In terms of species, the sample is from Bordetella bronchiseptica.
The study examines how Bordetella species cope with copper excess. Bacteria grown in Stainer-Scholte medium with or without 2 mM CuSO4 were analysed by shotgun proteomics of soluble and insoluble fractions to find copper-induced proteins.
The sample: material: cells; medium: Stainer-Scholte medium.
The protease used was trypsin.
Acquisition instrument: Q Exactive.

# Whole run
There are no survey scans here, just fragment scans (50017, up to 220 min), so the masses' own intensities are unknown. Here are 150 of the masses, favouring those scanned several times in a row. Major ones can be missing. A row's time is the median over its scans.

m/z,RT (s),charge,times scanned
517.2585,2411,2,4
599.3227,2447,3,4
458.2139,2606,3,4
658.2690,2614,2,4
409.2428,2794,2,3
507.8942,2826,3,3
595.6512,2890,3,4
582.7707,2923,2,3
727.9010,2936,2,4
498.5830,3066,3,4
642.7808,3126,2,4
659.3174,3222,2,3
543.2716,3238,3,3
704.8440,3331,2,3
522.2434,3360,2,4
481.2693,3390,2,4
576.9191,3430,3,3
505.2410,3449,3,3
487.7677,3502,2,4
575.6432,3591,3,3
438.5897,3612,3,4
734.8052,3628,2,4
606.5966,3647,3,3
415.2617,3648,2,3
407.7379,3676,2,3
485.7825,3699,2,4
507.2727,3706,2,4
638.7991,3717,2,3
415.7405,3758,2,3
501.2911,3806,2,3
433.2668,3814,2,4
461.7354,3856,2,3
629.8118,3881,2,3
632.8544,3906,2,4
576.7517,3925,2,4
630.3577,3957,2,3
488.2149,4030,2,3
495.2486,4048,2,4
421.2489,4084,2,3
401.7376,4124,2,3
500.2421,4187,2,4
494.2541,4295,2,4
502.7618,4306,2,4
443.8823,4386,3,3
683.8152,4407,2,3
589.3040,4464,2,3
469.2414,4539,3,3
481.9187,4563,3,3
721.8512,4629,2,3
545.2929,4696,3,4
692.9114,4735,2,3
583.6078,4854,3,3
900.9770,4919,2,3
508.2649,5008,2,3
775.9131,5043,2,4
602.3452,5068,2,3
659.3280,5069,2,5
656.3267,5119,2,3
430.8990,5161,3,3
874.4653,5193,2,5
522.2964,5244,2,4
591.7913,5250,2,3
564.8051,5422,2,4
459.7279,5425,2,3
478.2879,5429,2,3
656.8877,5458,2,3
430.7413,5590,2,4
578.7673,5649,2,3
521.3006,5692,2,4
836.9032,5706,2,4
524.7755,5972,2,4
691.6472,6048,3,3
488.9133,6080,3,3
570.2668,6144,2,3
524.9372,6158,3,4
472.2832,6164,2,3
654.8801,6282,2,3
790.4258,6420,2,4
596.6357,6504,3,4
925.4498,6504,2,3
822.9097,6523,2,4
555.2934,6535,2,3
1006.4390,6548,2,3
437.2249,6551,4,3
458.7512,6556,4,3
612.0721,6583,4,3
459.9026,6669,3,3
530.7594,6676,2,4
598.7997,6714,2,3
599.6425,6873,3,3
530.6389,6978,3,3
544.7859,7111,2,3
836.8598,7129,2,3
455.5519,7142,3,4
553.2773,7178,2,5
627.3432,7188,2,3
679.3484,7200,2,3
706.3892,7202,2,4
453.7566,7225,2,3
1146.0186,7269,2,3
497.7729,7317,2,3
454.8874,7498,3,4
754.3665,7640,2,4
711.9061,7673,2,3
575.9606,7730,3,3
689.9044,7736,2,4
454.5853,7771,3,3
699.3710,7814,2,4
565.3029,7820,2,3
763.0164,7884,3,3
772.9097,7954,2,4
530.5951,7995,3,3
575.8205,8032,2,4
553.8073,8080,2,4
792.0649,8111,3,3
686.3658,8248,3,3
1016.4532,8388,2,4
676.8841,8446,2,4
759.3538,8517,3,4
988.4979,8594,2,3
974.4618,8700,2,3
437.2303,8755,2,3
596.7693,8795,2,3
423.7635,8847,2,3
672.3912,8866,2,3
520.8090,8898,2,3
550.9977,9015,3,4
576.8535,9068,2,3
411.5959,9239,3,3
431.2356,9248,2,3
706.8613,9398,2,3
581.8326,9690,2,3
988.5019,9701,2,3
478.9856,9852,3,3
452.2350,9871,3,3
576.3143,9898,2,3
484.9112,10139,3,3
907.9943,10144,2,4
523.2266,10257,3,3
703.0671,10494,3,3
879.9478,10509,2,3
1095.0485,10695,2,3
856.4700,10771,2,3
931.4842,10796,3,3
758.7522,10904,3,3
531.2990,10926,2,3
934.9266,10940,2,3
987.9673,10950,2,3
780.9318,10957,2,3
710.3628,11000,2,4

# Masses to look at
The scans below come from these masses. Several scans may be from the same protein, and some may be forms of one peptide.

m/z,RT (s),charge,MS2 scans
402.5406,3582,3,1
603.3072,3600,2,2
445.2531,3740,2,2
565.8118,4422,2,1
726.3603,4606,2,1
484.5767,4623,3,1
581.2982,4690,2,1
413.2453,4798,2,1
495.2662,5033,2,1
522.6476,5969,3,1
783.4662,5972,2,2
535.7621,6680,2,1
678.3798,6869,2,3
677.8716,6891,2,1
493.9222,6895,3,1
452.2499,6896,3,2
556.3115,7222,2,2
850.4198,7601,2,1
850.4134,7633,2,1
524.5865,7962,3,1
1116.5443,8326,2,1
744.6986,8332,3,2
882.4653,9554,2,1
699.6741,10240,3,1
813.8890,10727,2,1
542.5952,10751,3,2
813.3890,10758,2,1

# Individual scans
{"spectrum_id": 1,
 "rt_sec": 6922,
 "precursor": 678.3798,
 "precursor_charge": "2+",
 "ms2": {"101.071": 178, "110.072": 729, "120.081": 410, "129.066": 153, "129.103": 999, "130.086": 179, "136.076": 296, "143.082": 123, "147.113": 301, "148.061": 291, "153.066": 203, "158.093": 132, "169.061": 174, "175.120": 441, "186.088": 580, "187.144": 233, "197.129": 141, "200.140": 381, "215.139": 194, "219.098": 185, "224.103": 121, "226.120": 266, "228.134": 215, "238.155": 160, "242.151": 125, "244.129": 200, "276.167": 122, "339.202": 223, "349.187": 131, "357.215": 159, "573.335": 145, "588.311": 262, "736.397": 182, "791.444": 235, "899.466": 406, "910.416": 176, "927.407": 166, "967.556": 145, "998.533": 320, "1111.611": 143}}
Assigned peaks:
* 175.120 = y1 +R
* 276.167 = y2 +T
* 573.335 = y5 +PTV
* 736.397 = y6 +Y
* 899.466 = y7 +Y
* 998.533 = y8 +V
* 1111.611 = y9 +L
* 244.129 = b2 +DK
* 357.215 = b3 +L
* 158.093 = y1-NH3
* 226.120 = b2-H2O
* 339.202 = b3-H2O
* 136.076 = imm Y
Best match: DKLVYYPTVTR at M+1 90%
From: ferredoxin--NADP(+) reductase (L490_2761, A0ABR4RJ01)

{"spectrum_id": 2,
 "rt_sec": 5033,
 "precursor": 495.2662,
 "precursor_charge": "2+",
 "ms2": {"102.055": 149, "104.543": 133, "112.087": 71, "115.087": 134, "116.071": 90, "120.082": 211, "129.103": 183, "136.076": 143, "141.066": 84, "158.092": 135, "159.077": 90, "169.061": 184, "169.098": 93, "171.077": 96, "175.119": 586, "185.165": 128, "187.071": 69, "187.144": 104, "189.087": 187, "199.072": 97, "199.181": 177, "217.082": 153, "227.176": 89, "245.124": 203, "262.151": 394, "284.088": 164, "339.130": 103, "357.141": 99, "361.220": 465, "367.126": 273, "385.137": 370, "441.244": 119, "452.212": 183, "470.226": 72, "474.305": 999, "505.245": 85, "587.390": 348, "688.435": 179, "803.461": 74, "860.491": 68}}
Assigned peaks:
* 175.119 = y1 +R
* 262.151 = y2 +S
* 361.220 = y3 +V
* 474.305 = y4 +L
* 587.390 = y5 +I
* 688.435 = y6 +T
* 803.461 = y7 +D
* 860.491 = y8 +G
* 187.071 = b2 +EG
* 158.092 = y1-NH3
* 245.124 = y2-NH3
* 169.061 = b2-H2O
* 284.088 = b3-H2O
* 385.137 = b4-H2O
* 102.055 = a1
* 159.077 = a2
* 189.087 = internal-DT-CO
* 199.072 = internal-DT-H2O
* 199.181 = internal-IL-CO
* 217.082 = internal-DT
* 227.176 = internal-IL
* 112.087 = imm R-NH3
Best match: EGDTILVSR 99%
From: ferredoxin--NADP(+) reductase (L490_2761, A0ABR4RJ01)

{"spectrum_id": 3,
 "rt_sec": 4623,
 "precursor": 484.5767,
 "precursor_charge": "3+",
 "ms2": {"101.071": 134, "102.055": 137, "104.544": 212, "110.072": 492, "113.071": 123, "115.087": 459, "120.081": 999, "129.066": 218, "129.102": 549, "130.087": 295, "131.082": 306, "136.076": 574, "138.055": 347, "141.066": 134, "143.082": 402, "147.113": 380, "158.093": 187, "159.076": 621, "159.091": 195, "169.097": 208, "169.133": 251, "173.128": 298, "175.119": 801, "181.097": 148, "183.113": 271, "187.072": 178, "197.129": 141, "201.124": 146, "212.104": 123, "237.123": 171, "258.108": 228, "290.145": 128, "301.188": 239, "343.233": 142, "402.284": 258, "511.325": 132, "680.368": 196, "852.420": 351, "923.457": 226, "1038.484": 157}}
Assigned peaks:
* 175.119 = y1 +R
* 402.284 = y3 +KV
* 680.368 = y5 +YD
* 852.420 = y7 +GD
* 923.457 = y8 +A
* 1038.484 = y9 +D
* 201.124 = b2 +LS
* 158.093 = y1-NH3
* 183.113 = b2-H2O
* 173.128 = a2
* 258.108 = internal-AAD
* 136.076 = imm Y
Best match: LSAAADAGDYDKVR 99%
From: Cytochrome C (L490_1746, A0ABR4RCF2)

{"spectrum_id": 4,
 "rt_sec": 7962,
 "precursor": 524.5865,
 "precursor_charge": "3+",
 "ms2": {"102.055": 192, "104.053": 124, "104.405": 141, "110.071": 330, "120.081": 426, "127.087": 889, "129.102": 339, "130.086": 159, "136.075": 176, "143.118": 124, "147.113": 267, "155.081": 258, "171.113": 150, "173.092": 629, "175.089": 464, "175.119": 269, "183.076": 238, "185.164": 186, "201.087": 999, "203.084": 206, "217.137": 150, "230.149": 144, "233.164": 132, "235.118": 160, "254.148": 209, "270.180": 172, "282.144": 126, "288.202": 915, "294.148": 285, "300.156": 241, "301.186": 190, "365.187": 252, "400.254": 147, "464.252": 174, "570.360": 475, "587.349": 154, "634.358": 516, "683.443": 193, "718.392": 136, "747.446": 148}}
Assigned peaks:
* 175.119 = y1 +R
* 288.202 = y2 +I
* 587.349 = y5 +LAD
* 718.392 = y6 +M
* 203.084 = b2 +AM
* 175.089 = a2
* 104.053 = imm M
* 110.071 = imm H
Best match: AMIC(cam)GSPHMLADIR 90%
From: ferredoxin--NADP(+) reductase (L490_2761, A0ABR4RJ01)
Likely interfering peptide: EAVLGLVAM(ox)K, charge 2, m/z 523.80; its peaks: y1 147.113, b2 201.087, y2 294.148, b3 300.156, y3 365.187, y4 464.252, y6 634.358, y7 747.446

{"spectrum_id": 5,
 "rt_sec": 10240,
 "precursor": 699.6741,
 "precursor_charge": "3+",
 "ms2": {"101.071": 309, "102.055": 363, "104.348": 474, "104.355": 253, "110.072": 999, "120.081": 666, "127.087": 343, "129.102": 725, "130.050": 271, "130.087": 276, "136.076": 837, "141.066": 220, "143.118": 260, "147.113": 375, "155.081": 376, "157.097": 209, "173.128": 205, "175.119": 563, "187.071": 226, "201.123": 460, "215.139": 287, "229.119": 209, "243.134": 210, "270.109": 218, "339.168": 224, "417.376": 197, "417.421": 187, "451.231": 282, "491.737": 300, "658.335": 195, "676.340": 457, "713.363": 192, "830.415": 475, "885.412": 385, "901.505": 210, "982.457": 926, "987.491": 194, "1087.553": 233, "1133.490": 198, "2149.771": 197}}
Assigned peaks:
* 175.119 = y1 +R
* 451.231 = y3 +FE
* 713.363 = y5 +YV
* 885.412 = y7 +GD
* 982.457 = y8 +P
* 491.737 = y8²⁺
* 676.340 = b6
* 830.415 = b8 +PG
* 658.335 = b6-H2O
* 270.109 = internal-PGD
* 102.055 = imm E
* 120.081 = imm F
* 136.076 = imm Y
Best match: RGFEVSPGVGEPGDYVFER 90%
From: ferredoxin--NADP(+) reductase (L490_2761, A0ABR4RJ01)

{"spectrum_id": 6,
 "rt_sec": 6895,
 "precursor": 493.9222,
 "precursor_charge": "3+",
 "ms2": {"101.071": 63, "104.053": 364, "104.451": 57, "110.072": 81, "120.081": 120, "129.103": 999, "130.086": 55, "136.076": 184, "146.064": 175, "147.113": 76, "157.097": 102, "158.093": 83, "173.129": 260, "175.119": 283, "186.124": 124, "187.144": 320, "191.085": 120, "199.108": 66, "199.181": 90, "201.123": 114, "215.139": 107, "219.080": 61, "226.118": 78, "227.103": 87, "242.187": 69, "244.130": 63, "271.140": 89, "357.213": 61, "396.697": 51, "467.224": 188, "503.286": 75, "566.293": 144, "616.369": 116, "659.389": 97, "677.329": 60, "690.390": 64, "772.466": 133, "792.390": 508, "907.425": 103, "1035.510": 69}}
Assigned peaks:
* 175.119 = y1 +R
* 467.224 = y3 +YE
* 566.293 = y4 +V
* 792.390 = y6 +PE
* 396.697 = y6²⁺
* 907.425 = y7 +D
* 1035.510 = y8 +K
* 219.080 = b2 +MS
* 158.093 = y1-NH3
* 677.329 = y5-H2O
* 191.085 = a2
* 357.213 = internal-IKD
* 104.053 = imm M
* 136.076 = imm Y
Best match: MSIIKDPEVYER 99%
From: ferredoxin--NADP(+) reductase (L490_2761, A0ABR4RJ01)

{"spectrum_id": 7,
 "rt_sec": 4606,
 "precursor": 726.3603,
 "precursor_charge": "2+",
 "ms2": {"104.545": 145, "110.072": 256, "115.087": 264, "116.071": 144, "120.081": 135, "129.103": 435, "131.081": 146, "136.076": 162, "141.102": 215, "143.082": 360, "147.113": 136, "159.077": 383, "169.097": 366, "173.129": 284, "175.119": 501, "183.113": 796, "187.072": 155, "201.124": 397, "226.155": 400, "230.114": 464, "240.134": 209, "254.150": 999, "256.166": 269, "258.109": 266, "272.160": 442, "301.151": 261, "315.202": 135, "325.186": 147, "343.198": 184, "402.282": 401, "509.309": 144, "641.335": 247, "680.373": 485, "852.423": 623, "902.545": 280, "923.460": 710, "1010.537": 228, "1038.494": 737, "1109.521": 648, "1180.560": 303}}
The same neutral mass as scan 3, at another charge and at about the same time. Recurring here: scan 3's b2, y1, y3, y5, y7, y8 and y9.
Assigned peaks:
* 175.119 = y1 +R
* 402.282 = y3 +KV
* 680.373 = y5 +YD
* 852.423 = y7 +GD
* 923.460 = y8 +A
* 1038.494 = y9 +D
* 1109.521 = y10 +A
* 1180.560 = y11 +A
* 201.124 = b2 +LS
* 272.160 = b3 +A
* 343.198 = b4 +A
* 183.113 = b2-H2O
* 254.150 = b3-H2O
* 325.186 = b4-H2O
* 173.129 = a2
* 315.202 = a4
* 115.087 = internal-AA-CO
* 131.081 = internal-SA-CO
* 143.082 = internal-AA
* 159.077 = internal-SA
* 187.072 = internal-AD
* 230.114 = internal-SAA
* 258.109 = internal-AAD
* 301.151 = internal-SAAA
* 136.076 = imm Y
Best match: LSAAADAGDYDKVR 99%
From: Cytochrome C (L490_1746, A0ABR4RCF2)

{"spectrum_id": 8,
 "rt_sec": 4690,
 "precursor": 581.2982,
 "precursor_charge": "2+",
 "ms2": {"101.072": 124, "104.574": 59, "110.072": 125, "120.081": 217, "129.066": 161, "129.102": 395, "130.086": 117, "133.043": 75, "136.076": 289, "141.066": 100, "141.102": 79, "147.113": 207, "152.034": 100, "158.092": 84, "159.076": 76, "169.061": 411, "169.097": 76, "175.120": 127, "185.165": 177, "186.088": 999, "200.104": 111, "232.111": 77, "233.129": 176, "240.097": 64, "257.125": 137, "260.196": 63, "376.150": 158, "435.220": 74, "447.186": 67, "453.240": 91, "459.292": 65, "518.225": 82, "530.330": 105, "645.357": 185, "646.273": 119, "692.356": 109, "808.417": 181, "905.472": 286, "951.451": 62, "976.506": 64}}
Assigned peaks:
* 147.113 = y1 +K
* 260.196 = y2 +I
* 459.292 = y4 +AQ
* 530.330 = y5 +A
* 645.357 = y6 +D
* 808.417 = y7 +Y
* 905.472 = y8 +P
* 453.240 = y8²⁺
* 976.506 = y9 +A
* 186.088 = b2 +GQ
* 257.125 = b3 +A
* 129.102 = y1-H2O
* 130.086 = y1-NH3
* 169.061 = b2-NH3
* 240.097 = b3-NH3
* 158.092 = a2
* 141.102 = internal-AP-CO
* 169.097 = internal-AP
* 200.104 = internal-QA
* 376.150 = internal-PYD
* 447.186 = internal-APYD
* 518.225 = internal-PYDAA
* 101.072 = imm Q
* 136.076 = imm Y
Best match: GQAPYDAAQIK 99%
From: Cytochrome C (L490_1746, A0ABR4RCF2)

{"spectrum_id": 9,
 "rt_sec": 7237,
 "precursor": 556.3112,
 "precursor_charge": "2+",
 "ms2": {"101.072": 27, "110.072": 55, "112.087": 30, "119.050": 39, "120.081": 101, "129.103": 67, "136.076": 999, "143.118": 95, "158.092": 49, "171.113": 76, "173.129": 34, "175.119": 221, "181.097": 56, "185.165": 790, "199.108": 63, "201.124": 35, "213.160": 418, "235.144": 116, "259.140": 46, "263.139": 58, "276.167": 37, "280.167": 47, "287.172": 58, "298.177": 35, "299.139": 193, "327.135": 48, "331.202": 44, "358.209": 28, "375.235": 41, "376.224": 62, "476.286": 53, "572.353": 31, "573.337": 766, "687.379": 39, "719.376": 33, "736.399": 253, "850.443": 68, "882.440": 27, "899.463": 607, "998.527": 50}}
Assigned peaks:
* 175.119 = y1 +R
* 276.167 = y2 +T
* 375.235 = y3 +V
* 476.286 = y4 +T
* 573.337 = y5 +P
* 287.172 = y5²⁺
* 736.399 = y6 +Y
* 899.463 = y7 +Y
* 998.527 = y8 +V
* 213.160 = b2 +LV
* 376.224 = b3 +Y
* 158.092 = y1-NH3
* 259.140 = y2-NH3
* 882.440 = y7-NH3
* 358.209 = b3-H2O
* 719.376 = b6-H2O
* 185.165 = a2
* 171.113 = internal-PT-CO
* 173.129 = internal-TV-CO
* 181.097 = internal-PT-H2O
* 199.108 = internal-PT
* 201.124 = internal-TV
* 235.144 = internal-VY-CO
* 263.139 = internal-VY
* 280.167 = internal-PTV-H2O
* 298.177 = internal-PTV
* 299.139 = internal-YY-CO
* 327.135 = internal-YY
* 112.087 = imm R-NH3
* 136.076 = imm Y
Best match: LVYYPTVTR 99%
From: ferredoxin--NADP(+) reductase (L490_2761, A0ABR4RJ01)

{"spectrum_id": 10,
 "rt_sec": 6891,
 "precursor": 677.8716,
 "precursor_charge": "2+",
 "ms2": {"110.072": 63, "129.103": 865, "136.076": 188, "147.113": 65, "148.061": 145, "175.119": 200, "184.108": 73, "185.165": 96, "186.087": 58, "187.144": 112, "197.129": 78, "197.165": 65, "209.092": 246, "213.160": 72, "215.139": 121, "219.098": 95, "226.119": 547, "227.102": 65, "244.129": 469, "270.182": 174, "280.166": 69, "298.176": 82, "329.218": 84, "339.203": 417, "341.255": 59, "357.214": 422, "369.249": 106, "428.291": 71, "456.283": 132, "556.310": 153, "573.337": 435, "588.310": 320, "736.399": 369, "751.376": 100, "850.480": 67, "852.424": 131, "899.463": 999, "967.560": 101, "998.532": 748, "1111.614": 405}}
Relative to scan 9, this peptide measures about 243.12 Da heavier. Shared peaks include that scan's y1, y5, y6, y7 and y8. Shifted by that mass: scan 9's b2 to 456.283 (b4 here).
Assigned peaks:
* 175.119 = y1 +R
* 573.337 = y5
* 736.399 = y6 +Y
* 899.463 = y7 +Y
* 998.532 = y8 +V
* 1111.614 = y9 +L
* 556.310 = y9²⁺
* 244.129 = b2 +DK
* 357.214 = b3 +L
* 456.283 = b4 +V
* 226.119 = b2-H2O
* 227.102 = b2-NH3
* 339.203 = b3-H2O
* 329.218 = a3
* 185.165 = internal-LV-CO
* 213.160 = internal-LV
* 280.166 = internal-PTV-H2O
* 298.176 = internal-PTV
* 341.255 = internal-KLV
* 136.076 = imm Y
Best match: DKLVYYPTVTR 99%
From: ferredoxin--NADP(+) reductase (L490_2761, A0ABR4RJ01)

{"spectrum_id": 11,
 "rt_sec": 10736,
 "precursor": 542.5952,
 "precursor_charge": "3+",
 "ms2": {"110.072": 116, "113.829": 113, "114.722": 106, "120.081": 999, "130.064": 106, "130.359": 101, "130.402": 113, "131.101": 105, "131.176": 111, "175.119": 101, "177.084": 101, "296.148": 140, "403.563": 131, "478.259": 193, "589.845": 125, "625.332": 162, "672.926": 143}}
Assigned peaks:
* 175.119 = y1 +R
* 478.259 = y4 +TTT
* 625.332 = y5 +F
* 296.148 = a2
* 110.072 = imm H
* 120.081 = imm F
Best match: HWNDTLFSFTTTR 90%
From: ferredoxin--NADP(+) reductase (L490_2761, A0ABR4RJ01)

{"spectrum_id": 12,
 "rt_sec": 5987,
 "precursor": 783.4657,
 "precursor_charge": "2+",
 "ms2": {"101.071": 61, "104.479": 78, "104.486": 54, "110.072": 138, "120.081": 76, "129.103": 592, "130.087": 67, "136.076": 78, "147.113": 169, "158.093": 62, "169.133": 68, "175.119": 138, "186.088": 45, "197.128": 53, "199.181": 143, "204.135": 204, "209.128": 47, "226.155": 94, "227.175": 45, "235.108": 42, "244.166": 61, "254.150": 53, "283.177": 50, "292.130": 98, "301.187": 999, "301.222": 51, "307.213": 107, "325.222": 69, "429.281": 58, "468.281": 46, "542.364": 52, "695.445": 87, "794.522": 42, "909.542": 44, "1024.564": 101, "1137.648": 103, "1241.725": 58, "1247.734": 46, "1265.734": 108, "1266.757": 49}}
Assigned peaks:
* 147.113 = y1 +K
* 204.135 = y2 +G
* 301.187 = y3 +P
* 429.281 = y4 +K
* 542.364 = y5 +L
* 1241.725 = y12
* 226.155 = b2 +KP
* 325.222 = b3 +V
* 695.445 = b7
* 794.522 = b8 +V
* 909.542 = b9 +D
* 1024.564 = b10 +D
* 1137.648 = b11 +L
* 1265.734 = b12 +K
* 129.103 = y1-H2O
* 130.087 = y1-NH3
* 283.177 = y3-H2O
* 209.128 = b2-NH3
* 307.213 = b3-H2O
* 1247.734 = b12-H2O
* 169.133 = internal-PV-CO
* 197.128 = internal-PV
* 254.150 = internal-PVG
* 468.281 = internal-PVGTL
Best match: KPVGTLVVDDLKPGK 99%
From: ferredoxin--NADP(+) reductase (L490_2761, A0ABR4RJ01)

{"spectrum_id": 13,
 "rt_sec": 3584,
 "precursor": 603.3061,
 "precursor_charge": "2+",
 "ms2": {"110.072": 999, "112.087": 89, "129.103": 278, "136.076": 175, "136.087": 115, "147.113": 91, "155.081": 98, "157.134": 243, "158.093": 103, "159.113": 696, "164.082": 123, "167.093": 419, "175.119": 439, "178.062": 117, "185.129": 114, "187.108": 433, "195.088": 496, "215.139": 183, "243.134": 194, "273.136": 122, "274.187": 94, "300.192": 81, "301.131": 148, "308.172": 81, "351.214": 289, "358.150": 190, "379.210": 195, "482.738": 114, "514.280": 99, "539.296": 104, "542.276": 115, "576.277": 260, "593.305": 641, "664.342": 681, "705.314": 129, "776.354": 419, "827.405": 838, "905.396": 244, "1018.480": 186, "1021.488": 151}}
Assigned peaks:
* 175.119 = y1 +R
* 593.305 = y5
* 664.342 = y6 +A
* 827.405 = y7 +Y
* 482.738 = y8²⁺ +H
* 1021.488 = y9 +G
* 185.129 = b2 +AL
* 379.210 = b4 +GH
* 542.276 = b5 +Y
* 158.093 = y1-NH3
* 576.277 = y5-NH3
* 157.134 = a2
* 351.214 = a4
* 514.280 = a5
* 155.081 = internal-PG
* 167.093 = internal-GH-CO
* 195.088 = internal-GH
* 273.136 = internal-HY-CO
* 301.131 = internal-HY
* 308.172 = internal-LGH
* 358.150 = internal-GHY
* 110.072 = imm H
* 112.087 = imm R-NH3
* 136.076 = imm Y
Best match: ALGHYAPGTYR 99%
From: Ferritin-like protein (L490_2750, A0ABR4RIY4)

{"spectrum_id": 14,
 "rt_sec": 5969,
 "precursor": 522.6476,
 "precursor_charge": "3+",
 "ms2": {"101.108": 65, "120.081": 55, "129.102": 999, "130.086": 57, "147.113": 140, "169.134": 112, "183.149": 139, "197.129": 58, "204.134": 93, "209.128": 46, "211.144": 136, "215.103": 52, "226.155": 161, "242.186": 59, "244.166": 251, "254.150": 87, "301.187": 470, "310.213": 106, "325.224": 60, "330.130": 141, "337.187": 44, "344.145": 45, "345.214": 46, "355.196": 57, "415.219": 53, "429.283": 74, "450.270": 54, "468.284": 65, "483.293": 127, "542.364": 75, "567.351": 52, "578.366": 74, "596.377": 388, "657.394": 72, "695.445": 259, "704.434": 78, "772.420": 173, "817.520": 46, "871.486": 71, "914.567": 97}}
The same neutral mass as scan 12, in a different charge state and at about the same time. Recurring here: that scan's b2, b3, b7, y1, y2, y3, y4 and y5.
Assigned peaks:
* 147.113 = y1 +K
* 204.134 = y2 +G
* 301.187 = y3 +P
* 429.283 = y4 +K
* 542.364 = y5 +L
* 657.394 = y6 +D
* 772.420 = y7 +D
* 871.486 = y8 +V
* 226.155 = b2 +KP
* 325.224 = b3 +V
* 483.293 = b5 +GT
* 596.377 = b6 +L
* 695.445 = b7 +V
* 129.102 = y1-H2O
* 130.086 = y1-NH3
* 209.128 = b2-NH3
* 578.366 = b6-H2O
* 101.108 = a1
* 169.134 = internal-PV-CO
* 197.129 = internal-PV
* 215.103 = internal-VD
* 242.186 = internal-LK
* 254.150 = internal-PVG
* 330.130 = internal-VDD
* 344.145 = internal-DDL
* 355.196 = internal-PVGT
* 468.284 = internal-PVGTL
* 567.351 = internal-PVGTLV
Best match: KPVGTLVVDDLKPGK 99%
From: ferredoxin--NADP(+) reductase (L490_2761, A0ABR4RJ01)
Likely interfering peptide: KPLVIFTPK, charge 2, m/z 521.84; its peaks: y2 244.166, y3 345.214, y6 704.434, y7 817.520, y8 914.567

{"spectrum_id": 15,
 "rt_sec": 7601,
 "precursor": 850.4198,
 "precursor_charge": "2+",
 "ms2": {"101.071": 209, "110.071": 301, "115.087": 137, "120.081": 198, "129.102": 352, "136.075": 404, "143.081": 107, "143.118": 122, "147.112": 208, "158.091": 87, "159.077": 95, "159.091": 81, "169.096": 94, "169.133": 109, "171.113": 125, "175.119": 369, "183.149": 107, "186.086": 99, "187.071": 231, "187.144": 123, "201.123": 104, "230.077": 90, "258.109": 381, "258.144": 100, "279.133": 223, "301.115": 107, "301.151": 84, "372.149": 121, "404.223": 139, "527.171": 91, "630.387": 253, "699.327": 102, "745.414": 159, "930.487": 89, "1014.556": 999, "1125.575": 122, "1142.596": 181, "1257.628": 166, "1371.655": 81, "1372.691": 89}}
Assigned peaks:
* 175.119 = y1 +R
* 404.223 = y3 +TQ
* 630.387 = y5 +LL
* 745.414 = y6 +D
* 1014.556 = y9 +PTA
* 1142.596 = y10 +Q
* 1257.628 = y11 +D
* 1371.655 = y12 +N
* 187.071 = b2 +AD
* 258.109 = b3 +A
* 158.091 = y1-NH3
* 1125.575 = y10-NH3
* 159.077 = a2
* 115.087 = internal-AA-CO
* 143.081 = internal-AA
* 186.086 = internal-AN
* 230.077 = internal-ND
* 301.115 = internal-AND
* 372.149 = internal-DAAN
* 101.071 = imm Q
Best match: ADAANDQPTADLLTQR 99%
From: Ferritin-like protein (L490_2750, A0ABR4RIY4)

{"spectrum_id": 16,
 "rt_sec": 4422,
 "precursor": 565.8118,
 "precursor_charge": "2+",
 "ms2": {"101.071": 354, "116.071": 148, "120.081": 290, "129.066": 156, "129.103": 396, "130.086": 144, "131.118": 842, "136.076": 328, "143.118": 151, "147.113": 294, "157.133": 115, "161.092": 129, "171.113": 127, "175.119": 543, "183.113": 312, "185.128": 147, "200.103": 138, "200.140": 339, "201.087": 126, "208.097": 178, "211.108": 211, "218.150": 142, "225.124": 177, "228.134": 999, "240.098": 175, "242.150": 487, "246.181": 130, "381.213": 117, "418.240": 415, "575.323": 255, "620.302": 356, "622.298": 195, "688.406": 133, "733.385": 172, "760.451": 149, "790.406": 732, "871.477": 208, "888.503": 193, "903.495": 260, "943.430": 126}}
Assigned peaks:
* 175.119 = y1 +R
* 418.240 = y3 +KD
* 620.302 = y5 +SD
* 733.385 = y6 +I
* 790.406 = y7 +G
* 903.495 = y8 +I
* 228.134 = b2 +IN
* 211.108 = b2-NH3
* 381.213 = b4-NH3
* 200.140 = a2
Best match: INIGISDKDR 99%
From: Ferritin-like protein (L490_2750, A0ABR4RIY4)

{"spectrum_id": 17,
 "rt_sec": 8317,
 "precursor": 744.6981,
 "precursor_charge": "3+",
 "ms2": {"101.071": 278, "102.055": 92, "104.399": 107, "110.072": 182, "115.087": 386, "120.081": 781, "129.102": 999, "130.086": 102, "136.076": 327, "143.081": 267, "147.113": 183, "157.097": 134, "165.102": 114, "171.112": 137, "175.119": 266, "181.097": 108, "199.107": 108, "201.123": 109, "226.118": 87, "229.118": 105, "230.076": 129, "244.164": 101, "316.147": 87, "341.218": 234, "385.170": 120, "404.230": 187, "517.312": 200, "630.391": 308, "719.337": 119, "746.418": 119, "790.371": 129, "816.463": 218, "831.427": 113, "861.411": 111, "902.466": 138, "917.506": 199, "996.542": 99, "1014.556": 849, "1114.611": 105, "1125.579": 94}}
Compared with scan 15, this peptide measures about 532.25 Da heavier. Shared peaks include scan 15's y1, y3, y5 and y9. Moved by the same mass: that scan's b3 to 790.371 (b8 here).
Assigned peaks:
* 175.119 = y1 +R
* 404.230 = y3 +TQ
* 517.312 = y4 +L
* 630.391 = y5 +L
* 816.463 = y7 +AD
* 917.506 = y8 +T
* 1014.556 = y9 +P
* 143.081 = b2 +AA
* 719.337 = b7
* 790.371 = b8 +A
* 861.411 = b9 +A
* 996.542 = y9-H2O
* 1125.579 = y10-NH3
* 115.087 = a2
* 171.112 = internal-PT-CO
* 181.097 = internal-PT-H2O
* 199.107 = internal-PT
* 201.123 = internal-DL-CO
* 226.118 = internal-QP
* 229.118 = internal-DL
* 230.076 = internal-ND
* 385.170 = internal-PTAD
* 101.071 = imm Q
* 120.081 = imm F
Best match: AAFDKADAANDQPTADLLTQR 99%
From: Ferritin-like protein (L490_2750, A0ABR4RIY4)

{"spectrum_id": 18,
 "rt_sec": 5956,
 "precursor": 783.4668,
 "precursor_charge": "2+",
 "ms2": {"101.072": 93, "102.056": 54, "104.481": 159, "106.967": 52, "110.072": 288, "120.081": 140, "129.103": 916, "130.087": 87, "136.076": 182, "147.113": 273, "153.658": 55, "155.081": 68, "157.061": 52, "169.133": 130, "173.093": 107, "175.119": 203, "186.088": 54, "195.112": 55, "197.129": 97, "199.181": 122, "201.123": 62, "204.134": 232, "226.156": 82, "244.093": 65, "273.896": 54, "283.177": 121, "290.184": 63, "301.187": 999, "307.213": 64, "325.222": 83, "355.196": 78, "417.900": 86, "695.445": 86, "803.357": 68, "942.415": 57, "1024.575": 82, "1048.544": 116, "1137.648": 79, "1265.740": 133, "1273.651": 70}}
The same neutral mass as scan 14, in a different charge state and at about the same time. Shared peaks include scan 14's b2, b3, b7, y1, y2 and y3.
Assigned peaks:
* 147.113 = y1 +K
* 204.134 = y2 +G
* 301.187 = y3 +P
* 226.156 = b2 +KP
* 325.222 = b3 +V
* 695.445 = b7
* 1024.575 = b10 +VDD
* 1137.648 = b11 +L
* 1265.740 = b12 +K
* 129.103 = y1-H2O
* 130.087 = y1-NH3
* 283.177 = y3-H2O
* 307.213 = b3-H2O
* 355.196 = internal-PVGT
Best match: KPVGTLVVDDLKPGK 99%
From: ferredoxin--NADP(+) reductase (L490_2761, A0ABR4RJ01)

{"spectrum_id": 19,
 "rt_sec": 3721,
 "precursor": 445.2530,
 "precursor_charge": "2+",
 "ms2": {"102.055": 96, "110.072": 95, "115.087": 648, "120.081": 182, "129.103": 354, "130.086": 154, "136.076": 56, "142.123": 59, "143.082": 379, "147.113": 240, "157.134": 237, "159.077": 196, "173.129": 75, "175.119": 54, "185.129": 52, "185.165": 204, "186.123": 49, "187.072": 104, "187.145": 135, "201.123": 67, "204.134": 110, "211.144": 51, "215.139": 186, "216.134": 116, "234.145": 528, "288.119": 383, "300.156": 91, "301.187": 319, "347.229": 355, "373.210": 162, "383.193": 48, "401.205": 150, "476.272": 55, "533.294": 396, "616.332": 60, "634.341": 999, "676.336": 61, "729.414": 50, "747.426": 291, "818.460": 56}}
Assigned peaks:
* 147.113 = y1 +K
* 234.145 = y2 +S
* 347.229 = y3 +L
* 476.272 = y4 +E
* 533.294 = y5 +G
* 634.341 = y6 +T
* 747.426 = y7 +I
* 818.460 = y8 +A
* 143.082 = b2 +AA
* 129.103 = y1-H2O
* 130.086 = y1-NH3
* 216.134 = y2-H2O
* 616.332 = y6-H2O
* 729.414 = y7-H2O
* 115.087 = a2
* 157.134 = internal-AI-CO
* 159.077 = internal-TG
* 173.129 = internal-LS-CO
* 185.129 = internal-AI
* 187.072 = internal-GE
* 187.145 = internal-IT-CO
* 201.123 = internal-LS
* 215.139 = internal-IT
* 288.119 = internal-TGE
* 300.156 = internal-GEL
* 401.205 = internal-ITGE
* 102.055 = imm E
Best match: AAITGELSK 99%
From: Ferritin-like protein (L490_2750, A0ABR4RIY4)

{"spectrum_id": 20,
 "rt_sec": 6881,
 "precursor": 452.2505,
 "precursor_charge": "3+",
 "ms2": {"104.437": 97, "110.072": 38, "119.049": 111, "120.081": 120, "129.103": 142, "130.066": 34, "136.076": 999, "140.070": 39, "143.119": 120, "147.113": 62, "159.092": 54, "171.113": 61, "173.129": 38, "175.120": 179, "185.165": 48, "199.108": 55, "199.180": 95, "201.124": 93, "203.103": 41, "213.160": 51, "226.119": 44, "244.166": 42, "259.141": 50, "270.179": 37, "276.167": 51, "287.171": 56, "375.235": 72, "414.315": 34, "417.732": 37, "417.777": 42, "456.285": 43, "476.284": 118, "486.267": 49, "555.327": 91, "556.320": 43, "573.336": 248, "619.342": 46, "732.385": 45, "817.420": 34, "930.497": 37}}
Same neutral mass as scan 10, at another charge and at about the same time. The peaks in common include scan 10's b4, y1, y5 and y9²⁺.
Assigned peaks:
* 175.120 = y1 +R
* 276.167 = y2 +T
* 375.235 = y3 +V
* 476.284 = y4 +T
* 573.336 = y5 +P
* 287.171 = y5²⁺
* 556.320 = y9²⁺
* 456.285 = b4
* 619.342 = b5 +Y
* 259.141 = y2-NH3
* 555.327 = y5-H2O
* 226.119 = b2-H2O
* 171.113 = internal-PT-CO
* 173.129 = internal-TV-CO
* 185.165 = internal-LV-CO
* 199.108 = internal-PT
* 201.124 = internal-TV
* 213.160 = internal-LV
* 136.076 = imm Y
Best match: DKLVYYPTVTR 99%
From: ferredoxin--NADP(+) reductase (L490_2761, A0ABR4RJ01)

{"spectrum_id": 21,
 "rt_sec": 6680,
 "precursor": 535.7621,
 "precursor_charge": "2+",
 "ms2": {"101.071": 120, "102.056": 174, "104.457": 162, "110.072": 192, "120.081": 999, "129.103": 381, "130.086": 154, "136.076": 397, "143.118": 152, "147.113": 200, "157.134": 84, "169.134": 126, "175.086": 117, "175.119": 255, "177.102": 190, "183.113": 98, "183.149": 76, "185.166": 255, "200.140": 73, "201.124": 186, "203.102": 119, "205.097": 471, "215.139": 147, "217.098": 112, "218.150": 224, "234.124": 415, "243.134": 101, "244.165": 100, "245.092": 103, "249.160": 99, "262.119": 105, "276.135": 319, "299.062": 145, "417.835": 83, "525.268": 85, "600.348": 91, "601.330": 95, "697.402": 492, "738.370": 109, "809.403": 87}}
Assigned peaks: no assignments
Best match: unidentified

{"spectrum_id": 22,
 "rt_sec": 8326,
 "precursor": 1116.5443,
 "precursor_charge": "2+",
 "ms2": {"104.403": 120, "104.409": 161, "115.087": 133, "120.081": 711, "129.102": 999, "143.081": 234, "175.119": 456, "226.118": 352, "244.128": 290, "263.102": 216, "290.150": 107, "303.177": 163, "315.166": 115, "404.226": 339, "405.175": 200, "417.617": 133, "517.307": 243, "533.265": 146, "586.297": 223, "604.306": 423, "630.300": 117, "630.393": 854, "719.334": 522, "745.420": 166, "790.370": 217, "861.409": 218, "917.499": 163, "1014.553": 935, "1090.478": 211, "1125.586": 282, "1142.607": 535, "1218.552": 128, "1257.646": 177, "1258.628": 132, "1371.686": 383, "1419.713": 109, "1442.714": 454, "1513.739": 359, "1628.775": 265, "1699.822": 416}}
Same neutral mass as scan 17, at another charge and at about the same time. Shared peaks include scan 17's b8, b9, y1, y3, y4, y5, y8 and y9.
Assigned peaks:
* 175.119 = y1 +R
* 303.177 = y2 +Q
* 404.226 = y3 +T
* 517.307 = y4 +L
* 630.393 = y5 +L
* 745.420 = y6 +D
* 917.499 = y8 +TA
* 1014.553 = y9 +P
* 1142.607 = y10 +Q
* 1257.646 = y11 +D
* 1371.686 = y12 +N
* 1442.714 = y13 +A
* 1513.739 = y14 +A
* 1628.775 = y15 +D
* 1699.822 = y16 +A
* 143.081 = b2 +AA
* 290.150 = b3 +F
* 405.175 = b4 +D
* 533.265 = b5 +K
* 604.306 = b6 +A
* 719.334 = b7 +D
* 790.370 = b8 +A
* 861.409 = b9 +A
* 1090.478 = b11 +ND
* 1218.552 = b12 +Q
* 1125.586 = y10-NH3
* 586.297 = b6-H2O
* 115.087 = a2
* 226.118 = internal-QP
* 244.128 = internal-DK
* 263.102 = internal-FD
* 315.166 = internal-DKA
* 120.081 = imm F
Best match: AAFDKADAANDQPTADLLTQR 99%
From: Ferritin-like protein (L490_2750, A0ABR4RIY4)

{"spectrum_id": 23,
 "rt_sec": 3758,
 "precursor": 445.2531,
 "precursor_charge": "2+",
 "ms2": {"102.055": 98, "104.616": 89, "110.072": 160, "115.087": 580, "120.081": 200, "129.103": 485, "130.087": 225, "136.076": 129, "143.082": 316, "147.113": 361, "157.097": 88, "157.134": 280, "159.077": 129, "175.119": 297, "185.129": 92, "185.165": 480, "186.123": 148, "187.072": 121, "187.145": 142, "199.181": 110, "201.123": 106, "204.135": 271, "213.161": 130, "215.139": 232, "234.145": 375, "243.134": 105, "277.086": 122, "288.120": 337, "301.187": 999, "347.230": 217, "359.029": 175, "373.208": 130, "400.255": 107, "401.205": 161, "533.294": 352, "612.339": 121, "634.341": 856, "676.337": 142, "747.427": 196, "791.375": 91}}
Same precursor as scan 19. The peaks in common include that scan's b2, y1, y2, y3, y5, y6 and y7.
Assigned peaks:
* 147.113 = y1 +K
* 234.145 = y2 +S
* 347.230 = y3 +L
* 533.294 = y5 +GE
* 634.341 = y6 +T
* 747.427 = y7 +I
* 143.082 = b2 +AA
* 129.103 = y1-H2O
* 130.087 = y1-NH3
* 115.087 = a2
* 288.120 = internal-TGE
* 401.205 = internal-ITGE
* 102.055 = imm E
Best match: AAITGELSK 99%
From: Ferritin-like protein (L490_2750, A0ABR4RIY4)

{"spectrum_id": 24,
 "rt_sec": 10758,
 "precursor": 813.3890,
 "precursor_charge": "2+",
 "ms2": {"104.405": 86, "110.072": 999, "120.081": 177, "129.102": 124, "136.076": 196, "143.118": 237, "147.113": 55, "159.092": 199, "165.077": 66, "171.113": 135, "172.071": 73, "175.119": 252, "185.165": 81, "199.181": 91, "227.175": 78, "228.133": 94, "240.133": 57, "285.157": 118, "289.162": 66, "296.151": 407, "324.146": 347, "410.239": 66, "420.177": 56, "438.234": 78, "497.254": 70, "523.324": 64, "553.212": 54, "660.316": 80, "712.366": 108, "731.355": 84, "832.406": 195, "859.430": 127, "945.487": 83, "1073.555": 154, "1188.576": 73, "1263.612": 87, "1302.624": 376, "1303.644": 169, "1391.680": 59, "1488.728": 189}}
Assigned peaks:
* 175.119 = y1 +R
* 712.366 = y6
* 859.430 = y7 +F
* 1073.555 = y9 +TL
* 1188.576 = y10 +D
* 1302.624 = y11 +N
* 1488.728 = y12 +W
* 324.146 = b2 +HW
* 553.212 = b4 +ND
* 420.177 = b3-H2O
* 296.151 = a2
* 110.072 = imm H
* 120.081 = imm F
* 159.092 = imm W
Best match: HWNDTLFSFTTTR 99%
From: ferredoxin--NADP(+) reductase (L490_2761, A0ABR4RJ01)

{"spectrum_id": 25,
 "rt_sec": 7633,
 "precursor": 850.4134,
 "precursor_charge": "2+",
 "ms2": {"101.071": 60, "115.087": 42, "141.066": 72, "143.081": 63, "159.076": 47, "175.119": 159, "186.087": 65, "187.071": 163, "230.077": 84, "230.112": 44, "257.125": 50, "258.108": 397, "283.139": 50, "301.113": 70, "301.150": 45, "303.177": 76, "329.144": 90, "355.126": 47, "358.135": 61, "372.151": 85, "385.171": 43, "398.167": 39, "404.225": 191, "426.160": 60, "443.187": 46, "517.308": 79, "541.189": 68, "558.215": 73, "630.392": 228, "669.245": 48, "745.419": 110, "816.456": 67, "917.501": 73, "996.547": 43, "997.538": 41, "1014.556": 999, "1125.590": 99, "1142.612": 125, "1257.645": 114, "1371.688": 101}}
The same precursor as scan 15. Shared peaks include that scan's b3, y1, y3, y5, y6, y9, y10 and y11.
Assigned peaks:
* 175.119 = y1 +R
* 303.177 = y2 +Q
* 404.225 = y3 +T
* 517.308 = y4 +L
* 630.392 = y5 +L
* 745.419 = y6 +D
* 816.456 = y7 +A
* 917.501 = y8 +T
* 1014.556 = y9 +P
* 1142.612 = y10 +Q
* 1257.645 = y11 +D
* 1371.688 = y12 +N
* 187.071 = b2 +AD
* 258.108 = b3 +A
* 329.144 = b4 +A
* 443.187 = b5 +N
* 558.215 = b6 +D
* 996.547 = y9-H2O
* 997.538 = y9-NH3
* 1125.590 = y10-NH3
* 426.160 = b5-NH3
* 541.189 = b6-NH3
* 669.245 = b7-NH3
* 159.076 = a2
* 230.112 = a3
* 301.150 = a4
* 115.087 = internal-AA-CO
* 143.081 = internal-AA
* 186.087 = internal-AN
* 230.077 = internal-ND
* 257.125 = internal-AAN
* 301.113 = internal-AND
* 358.135 = internal-NDQ
* 372.151 = internal-DAAN
* 385.171 = internal-PTAD
* 101.071 = imm Q
Best match: ADAANDQPTADLLTQR 99%
From: Ferritin-like protein (L490_2750, A0ABR4RIY4)

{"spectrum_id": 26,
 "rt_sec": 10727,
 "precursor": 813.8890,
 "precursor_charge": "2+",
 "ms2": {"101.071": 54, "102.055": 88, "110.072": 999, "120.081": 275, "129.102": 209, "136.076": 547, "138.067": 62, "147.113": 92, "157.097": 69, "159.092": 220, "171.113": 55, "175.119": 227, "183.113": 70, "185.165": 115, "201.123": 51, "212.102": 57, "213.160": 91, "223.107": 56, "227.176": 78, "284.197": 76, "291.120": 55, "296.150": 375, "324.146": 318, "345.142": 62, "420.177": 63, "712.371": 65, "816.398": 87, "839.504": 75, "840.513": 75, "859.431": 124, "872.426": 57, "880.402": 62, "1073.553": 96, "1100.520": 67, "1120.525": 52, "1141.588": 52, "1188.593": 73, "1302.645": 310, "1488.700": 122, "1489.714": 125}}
Assigned peaks:
* 175.119 = y1 +R
* 712.371 = y6
* 859.431 = y7 +F
* 1073.553 = y9 +TL
* 1188.593 = y10 +D
* 1302.645 = y11 +N
* 1488.700 = y12 +W
* 324.146 = b2 +HW
* 420.177 = b3-H2O
* 296.150 = a2
* 110.072 = imm H
* 120.081 = imm F
* 159.092 = imm W
* 1489.714 = y12+i
Best match: HWNDTLFSFTTTR at M+1 99%
From: ferredoxin--NADP(+) reductase (L490_2761, A0ABR4RJ01)

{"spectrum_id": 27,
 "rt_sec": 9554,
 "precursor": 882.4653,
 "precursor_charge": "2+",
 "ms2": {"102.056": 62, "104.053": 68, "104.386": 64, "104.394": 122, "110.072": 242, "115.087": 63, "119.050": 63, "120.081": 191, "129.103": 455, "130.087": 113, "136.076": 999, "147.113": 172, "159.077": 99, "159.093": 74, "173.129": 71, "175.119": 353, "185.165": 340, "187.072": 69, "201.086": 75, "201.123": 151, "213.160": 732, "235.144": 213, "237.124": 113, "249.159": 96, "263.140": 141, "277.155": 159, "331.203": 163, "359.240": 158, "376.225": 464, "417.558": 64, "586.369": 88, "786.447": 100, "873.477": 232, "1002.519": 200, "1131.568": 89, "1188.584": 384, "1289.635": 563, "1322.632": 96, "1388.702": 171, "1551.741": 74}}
Assigned peaks:
* 175.119 = y1 +R
* 359.240 = y3 +AL
* 586.369 = y5 +QV
* 786.447 = y7 +AE
* 873.477 = y8 +S
* 1002.519 = y9 +E
* 1131.568 = y10 +E
* 1188.584 = y11 +G
* 1289.635 = y12 +T
* 1388.702 = y13 +V
* 213.160 = b2 +VL
* 376.225 = b3 +Y
* 185.165 = a2
* 159.077 = internal-TG
* 173.129 = internal-VT-CO
* 187.072 = internal-GE
* 201.086 = internal-AE
* 201.123 = internal-VT
* 235.144 = internal-YV-CO
* 249.159 = internal-LY-CO
* 263.140 = internal-YV
* 277.155 = internal-LY
* 102.056 = imm E
* 136.076 = imm Y
Best match: VLYVTGEESAEQVALR 99%
From: DNA repair protein RadA (radA, A0ABR4RC39)

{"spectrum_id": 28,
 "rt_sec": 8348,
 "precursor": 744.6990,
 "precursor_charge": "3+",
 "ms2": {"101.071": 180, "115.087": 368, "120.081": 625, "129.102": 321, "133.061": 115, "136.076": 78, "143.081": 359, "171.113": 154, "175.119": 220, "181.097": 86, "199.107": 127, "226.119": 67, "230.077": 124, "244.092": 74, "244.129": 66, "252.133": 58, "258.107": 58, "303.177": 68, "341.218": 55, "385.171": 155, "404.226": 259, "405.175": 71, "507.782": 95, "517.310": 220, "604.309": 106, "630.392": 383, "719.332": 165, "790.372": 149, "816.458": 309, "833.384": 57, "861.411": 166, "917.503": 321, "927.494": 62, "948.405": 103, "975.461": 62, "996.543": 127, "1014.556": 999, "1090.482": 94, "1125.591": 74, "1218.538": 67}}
The same neutral mass as scan 22, in a different charge state and at about the same time. Recurring here: scan 22's b12, y1, y2, y3, y4, y5, y8 and y9.
Assigned peaks:
* 175.119 = y1 +R
* 303.177 = y2 +Q
* 404.226 = y3 +T
* 517.310 = y4 +L
* 630.392 = y5 +L
* 816.458 = y7 +AD
* 917.503 = y8 +T
* 1014.556 = y9 +P
* 507.782 = y9²⁺
* 143.081 = b2 +AA
* 405.175 = b4 +FD
* 604.309 = b6 +KA
* 719.332 = b7 +D
* 790.372 = b8 +A
* 861.411 = b9 +A
* 975.461 = b10 +N
* 1090.482 = b11 +D
* 1218.538 = b12 +Q
* 996.543 = y9-H2O
* 1125.591 = y10-NH3
* 115.087 = a2
* 171.113 = internal-PT-CO
* 181.097 = internal-PT-H2O
* 199.107 = internal-PT
* 226.119 = internal-QP
* 230.077 = internal-ND
* 244.092 = internal-DQ
* 244.129 = internal-DK
* 258.107 = internal-ADA
* 385.171 = internal-PTAD
* 101.071 = imm Q
* 120.081 = imm F
Best match: AAFDKADAANDQPTADLLTQR 99%
From: Ferritin-like protein (L490_2750, A0ABR4RIY4)

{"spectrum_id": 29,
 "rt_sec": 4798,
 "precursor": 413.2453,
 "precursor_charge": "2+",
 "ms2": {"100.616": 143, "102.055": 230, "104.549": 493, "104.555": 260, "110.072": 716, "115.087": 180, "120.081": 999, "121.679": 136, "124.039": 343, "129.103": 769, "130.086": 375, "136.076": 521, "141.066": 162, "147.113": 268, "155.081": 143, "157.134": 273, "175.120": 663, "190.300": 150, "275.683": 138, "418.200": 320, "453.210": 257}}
Assigned peaks:
* 175.120 = y1 +R
* 110.072 = imm H
Best match: KATGRHR 50%
From: Sarcosine oxidase, alpha subunit family (L490_3747, A0ABR4RJ72), if the peptide is right

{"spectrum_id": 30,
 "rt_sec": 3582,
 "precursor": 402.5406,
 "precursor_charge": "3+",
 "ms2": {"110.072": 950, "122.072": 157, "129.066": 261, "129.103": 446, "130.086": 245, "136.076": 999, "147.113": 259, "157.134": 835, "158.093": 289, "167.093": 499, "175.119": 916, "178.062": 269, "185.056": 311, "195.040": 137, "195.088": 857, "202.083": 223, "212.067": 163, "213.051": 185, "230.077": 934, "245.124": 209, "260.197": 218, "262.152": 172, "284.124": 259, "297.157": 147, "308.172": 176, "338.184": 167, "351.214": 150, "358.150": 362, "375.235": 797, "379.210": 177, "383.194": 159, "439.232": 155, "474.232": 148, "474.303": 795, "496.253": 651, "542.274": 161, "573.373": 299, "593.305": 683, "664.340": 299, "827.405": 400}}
The same neutral mass as scan 13, in a different charge state and at about the same time. The peaks in common include that scan's b4, b5, y1, y5, y6 and y7.
Assigned peaks:
* 175.119 = y1 +R
* 338.184 = y2 +Y
* 439.232 = y3 +T
* 496.253 = y4 +G
* 593.305 = y5 +P
* 297.157 = y5²⁺
* 664.340 = y6 +A
* 827.405 = y7 +Y
* 379.210 = b4
* 542.274 = b5 +Y
* 158.093 = y1-NH3
* 157.134 = a2
* 351.214 = a4
* 167.093 = internal-GH-CO
* 195.088 = internal-GH
* 308.172 = internal-LGH
* 358.150 = internal-GHY
* 110.072 = imm H
* 136.076 = imm Y
Best match: ALGHYAPGTYR 99%
From: Ferritin-like protein (L490_2750, A0ABR4RIY4)

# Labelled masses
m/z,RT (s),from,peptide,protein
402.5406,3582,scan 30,ALGHYAPGTYR,Ferritin-like protein (A0ABR4RIY4)
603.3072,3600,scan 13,ALGHYAPGTYR,Ferritin-like protein (A0ABR4RIY4)
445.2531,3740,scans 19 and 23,AAITGELSK,Ferritin-like protein (A0ABR4RIY4)
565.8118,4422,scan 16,INIGISDKDR,Ferritin-like protein (A0ABR4RIY4)
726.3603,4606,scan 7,LSAAADAGDYDKVR,Cytochrome C (A0ABR4RCF2)
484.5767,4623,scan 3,LSAAADAGDYDKVR,Cytochrome C (A0ABR4RCF2)
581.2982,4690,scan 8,GQAPYDAAQIK,Cytochrome C (A0ABR4RCF2)
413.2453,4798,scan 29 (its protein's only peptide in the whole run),KATGRHR (only a guess),"Sarcosine oxidase, alpha subunit family (A0ABR4RJ72), if the peptide is right (rests on one peptide)"
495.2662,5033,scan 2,EGDTILVSR,ferredoxin--NADP(+) reductase (A0ABR4RJ01)
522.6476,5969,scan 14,KPVGTLVVDDLKPGK,ferredoxin--NADP(+) reductase (A0ABR4RJ01)
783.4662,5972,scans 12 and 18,KPVGTLVVDDLKPGK,ferredoxin--NADP(+) reductase (A0ABR4RJ01)
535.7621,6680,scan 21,unassigned,-
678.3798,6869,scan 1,DKLVYYPTVTR at M+1,ferredoxin--NADP(+) reductase (A0ABR4RJ01)
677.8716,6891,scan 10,DKLVYYPTVTR,ferredoxin--NADP(+) reductase (A0ABR4RJ01)
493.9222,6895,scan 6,MSIIKDPEVYER,ferredoxin--NADP(+) reductase (A0ABR4RJ01)
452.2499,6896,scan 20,DKLVYYPTVTR,ferredoxin--NADP(+) reductase (A0ABR4RJ01)
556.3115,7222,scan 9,LVYYPTVTR,ferredoxin--NADP(+) reductase (A0ABR4RJ01)
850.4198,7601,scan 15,ADAANDQPTADLLTQR,Ferritin-like protein (A0ABR4RIY4)
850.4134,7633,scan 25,ADAANDQPTADLLTQR,Ferritin-like protein (A0ABR4RIY4)
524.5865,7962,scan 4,AMIC(cam)GSPHMLADIR,ferredoxin--NADP(+) reductase (A0ABR4RJ01)
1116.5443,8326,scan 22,AAFDKADAANDQPTADLLTQR,Ferritin-like protein (A0ABR4RIY4)
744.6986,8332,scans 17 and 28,AAFDKADAANDQPTADLLTQR,Ferritin-like protein (A0ABR4RIY4)
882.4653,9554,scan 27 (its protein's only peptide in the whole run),VLYVTGEESAEQVALR,radA (rests on one peptide)
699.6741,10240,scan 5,RGFEVSPGVGEPGDYVFER,ferredoxin--NADP(+) reductase (A0ABR4RJ01)
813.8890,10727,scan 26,HWNDTLFSFTTTR at M+1,ferredoxin--NADP(+) reductase (A0ABR4RJ01)
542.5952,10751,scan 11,HWNDTLFSFTTTR,ferredoxin--NADP(+) reductase (A0ABR4RJ01)
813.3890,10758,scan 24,HWNDTLFSFTTTR,ferredoxin--NADP(+) reductase (A0ABR4RJ01)

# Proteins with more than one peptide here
- Scans 1, 2, 4, 5, 6, 9, 10, 11, 12, 14, 18, 20, 24 and 26: 8 peptides of ferredoxin--NADP(+) reductase (L490_2761, A0ABR4RJ01). These scans cover residues 14-26, 85-108, 123-134, 172-182, 216-229 and 235-253 of its 258 residues.
- Scans 3, 7 and 8: 2 peptides of Cytochrome C (L490_1746, A0ABR4RCF2). These scans cover residues 57-67 and 118-131 of its 152 residues.
- Scans 13, 15, 16, 17, 19, 22, 23, 25, 28 and 30: 5 peptides of Ferritin-like protein (L490_2750, A0ABR4RIY4). These scans cover residues 14-32, 83-93 and 130-150 of its 166 residues.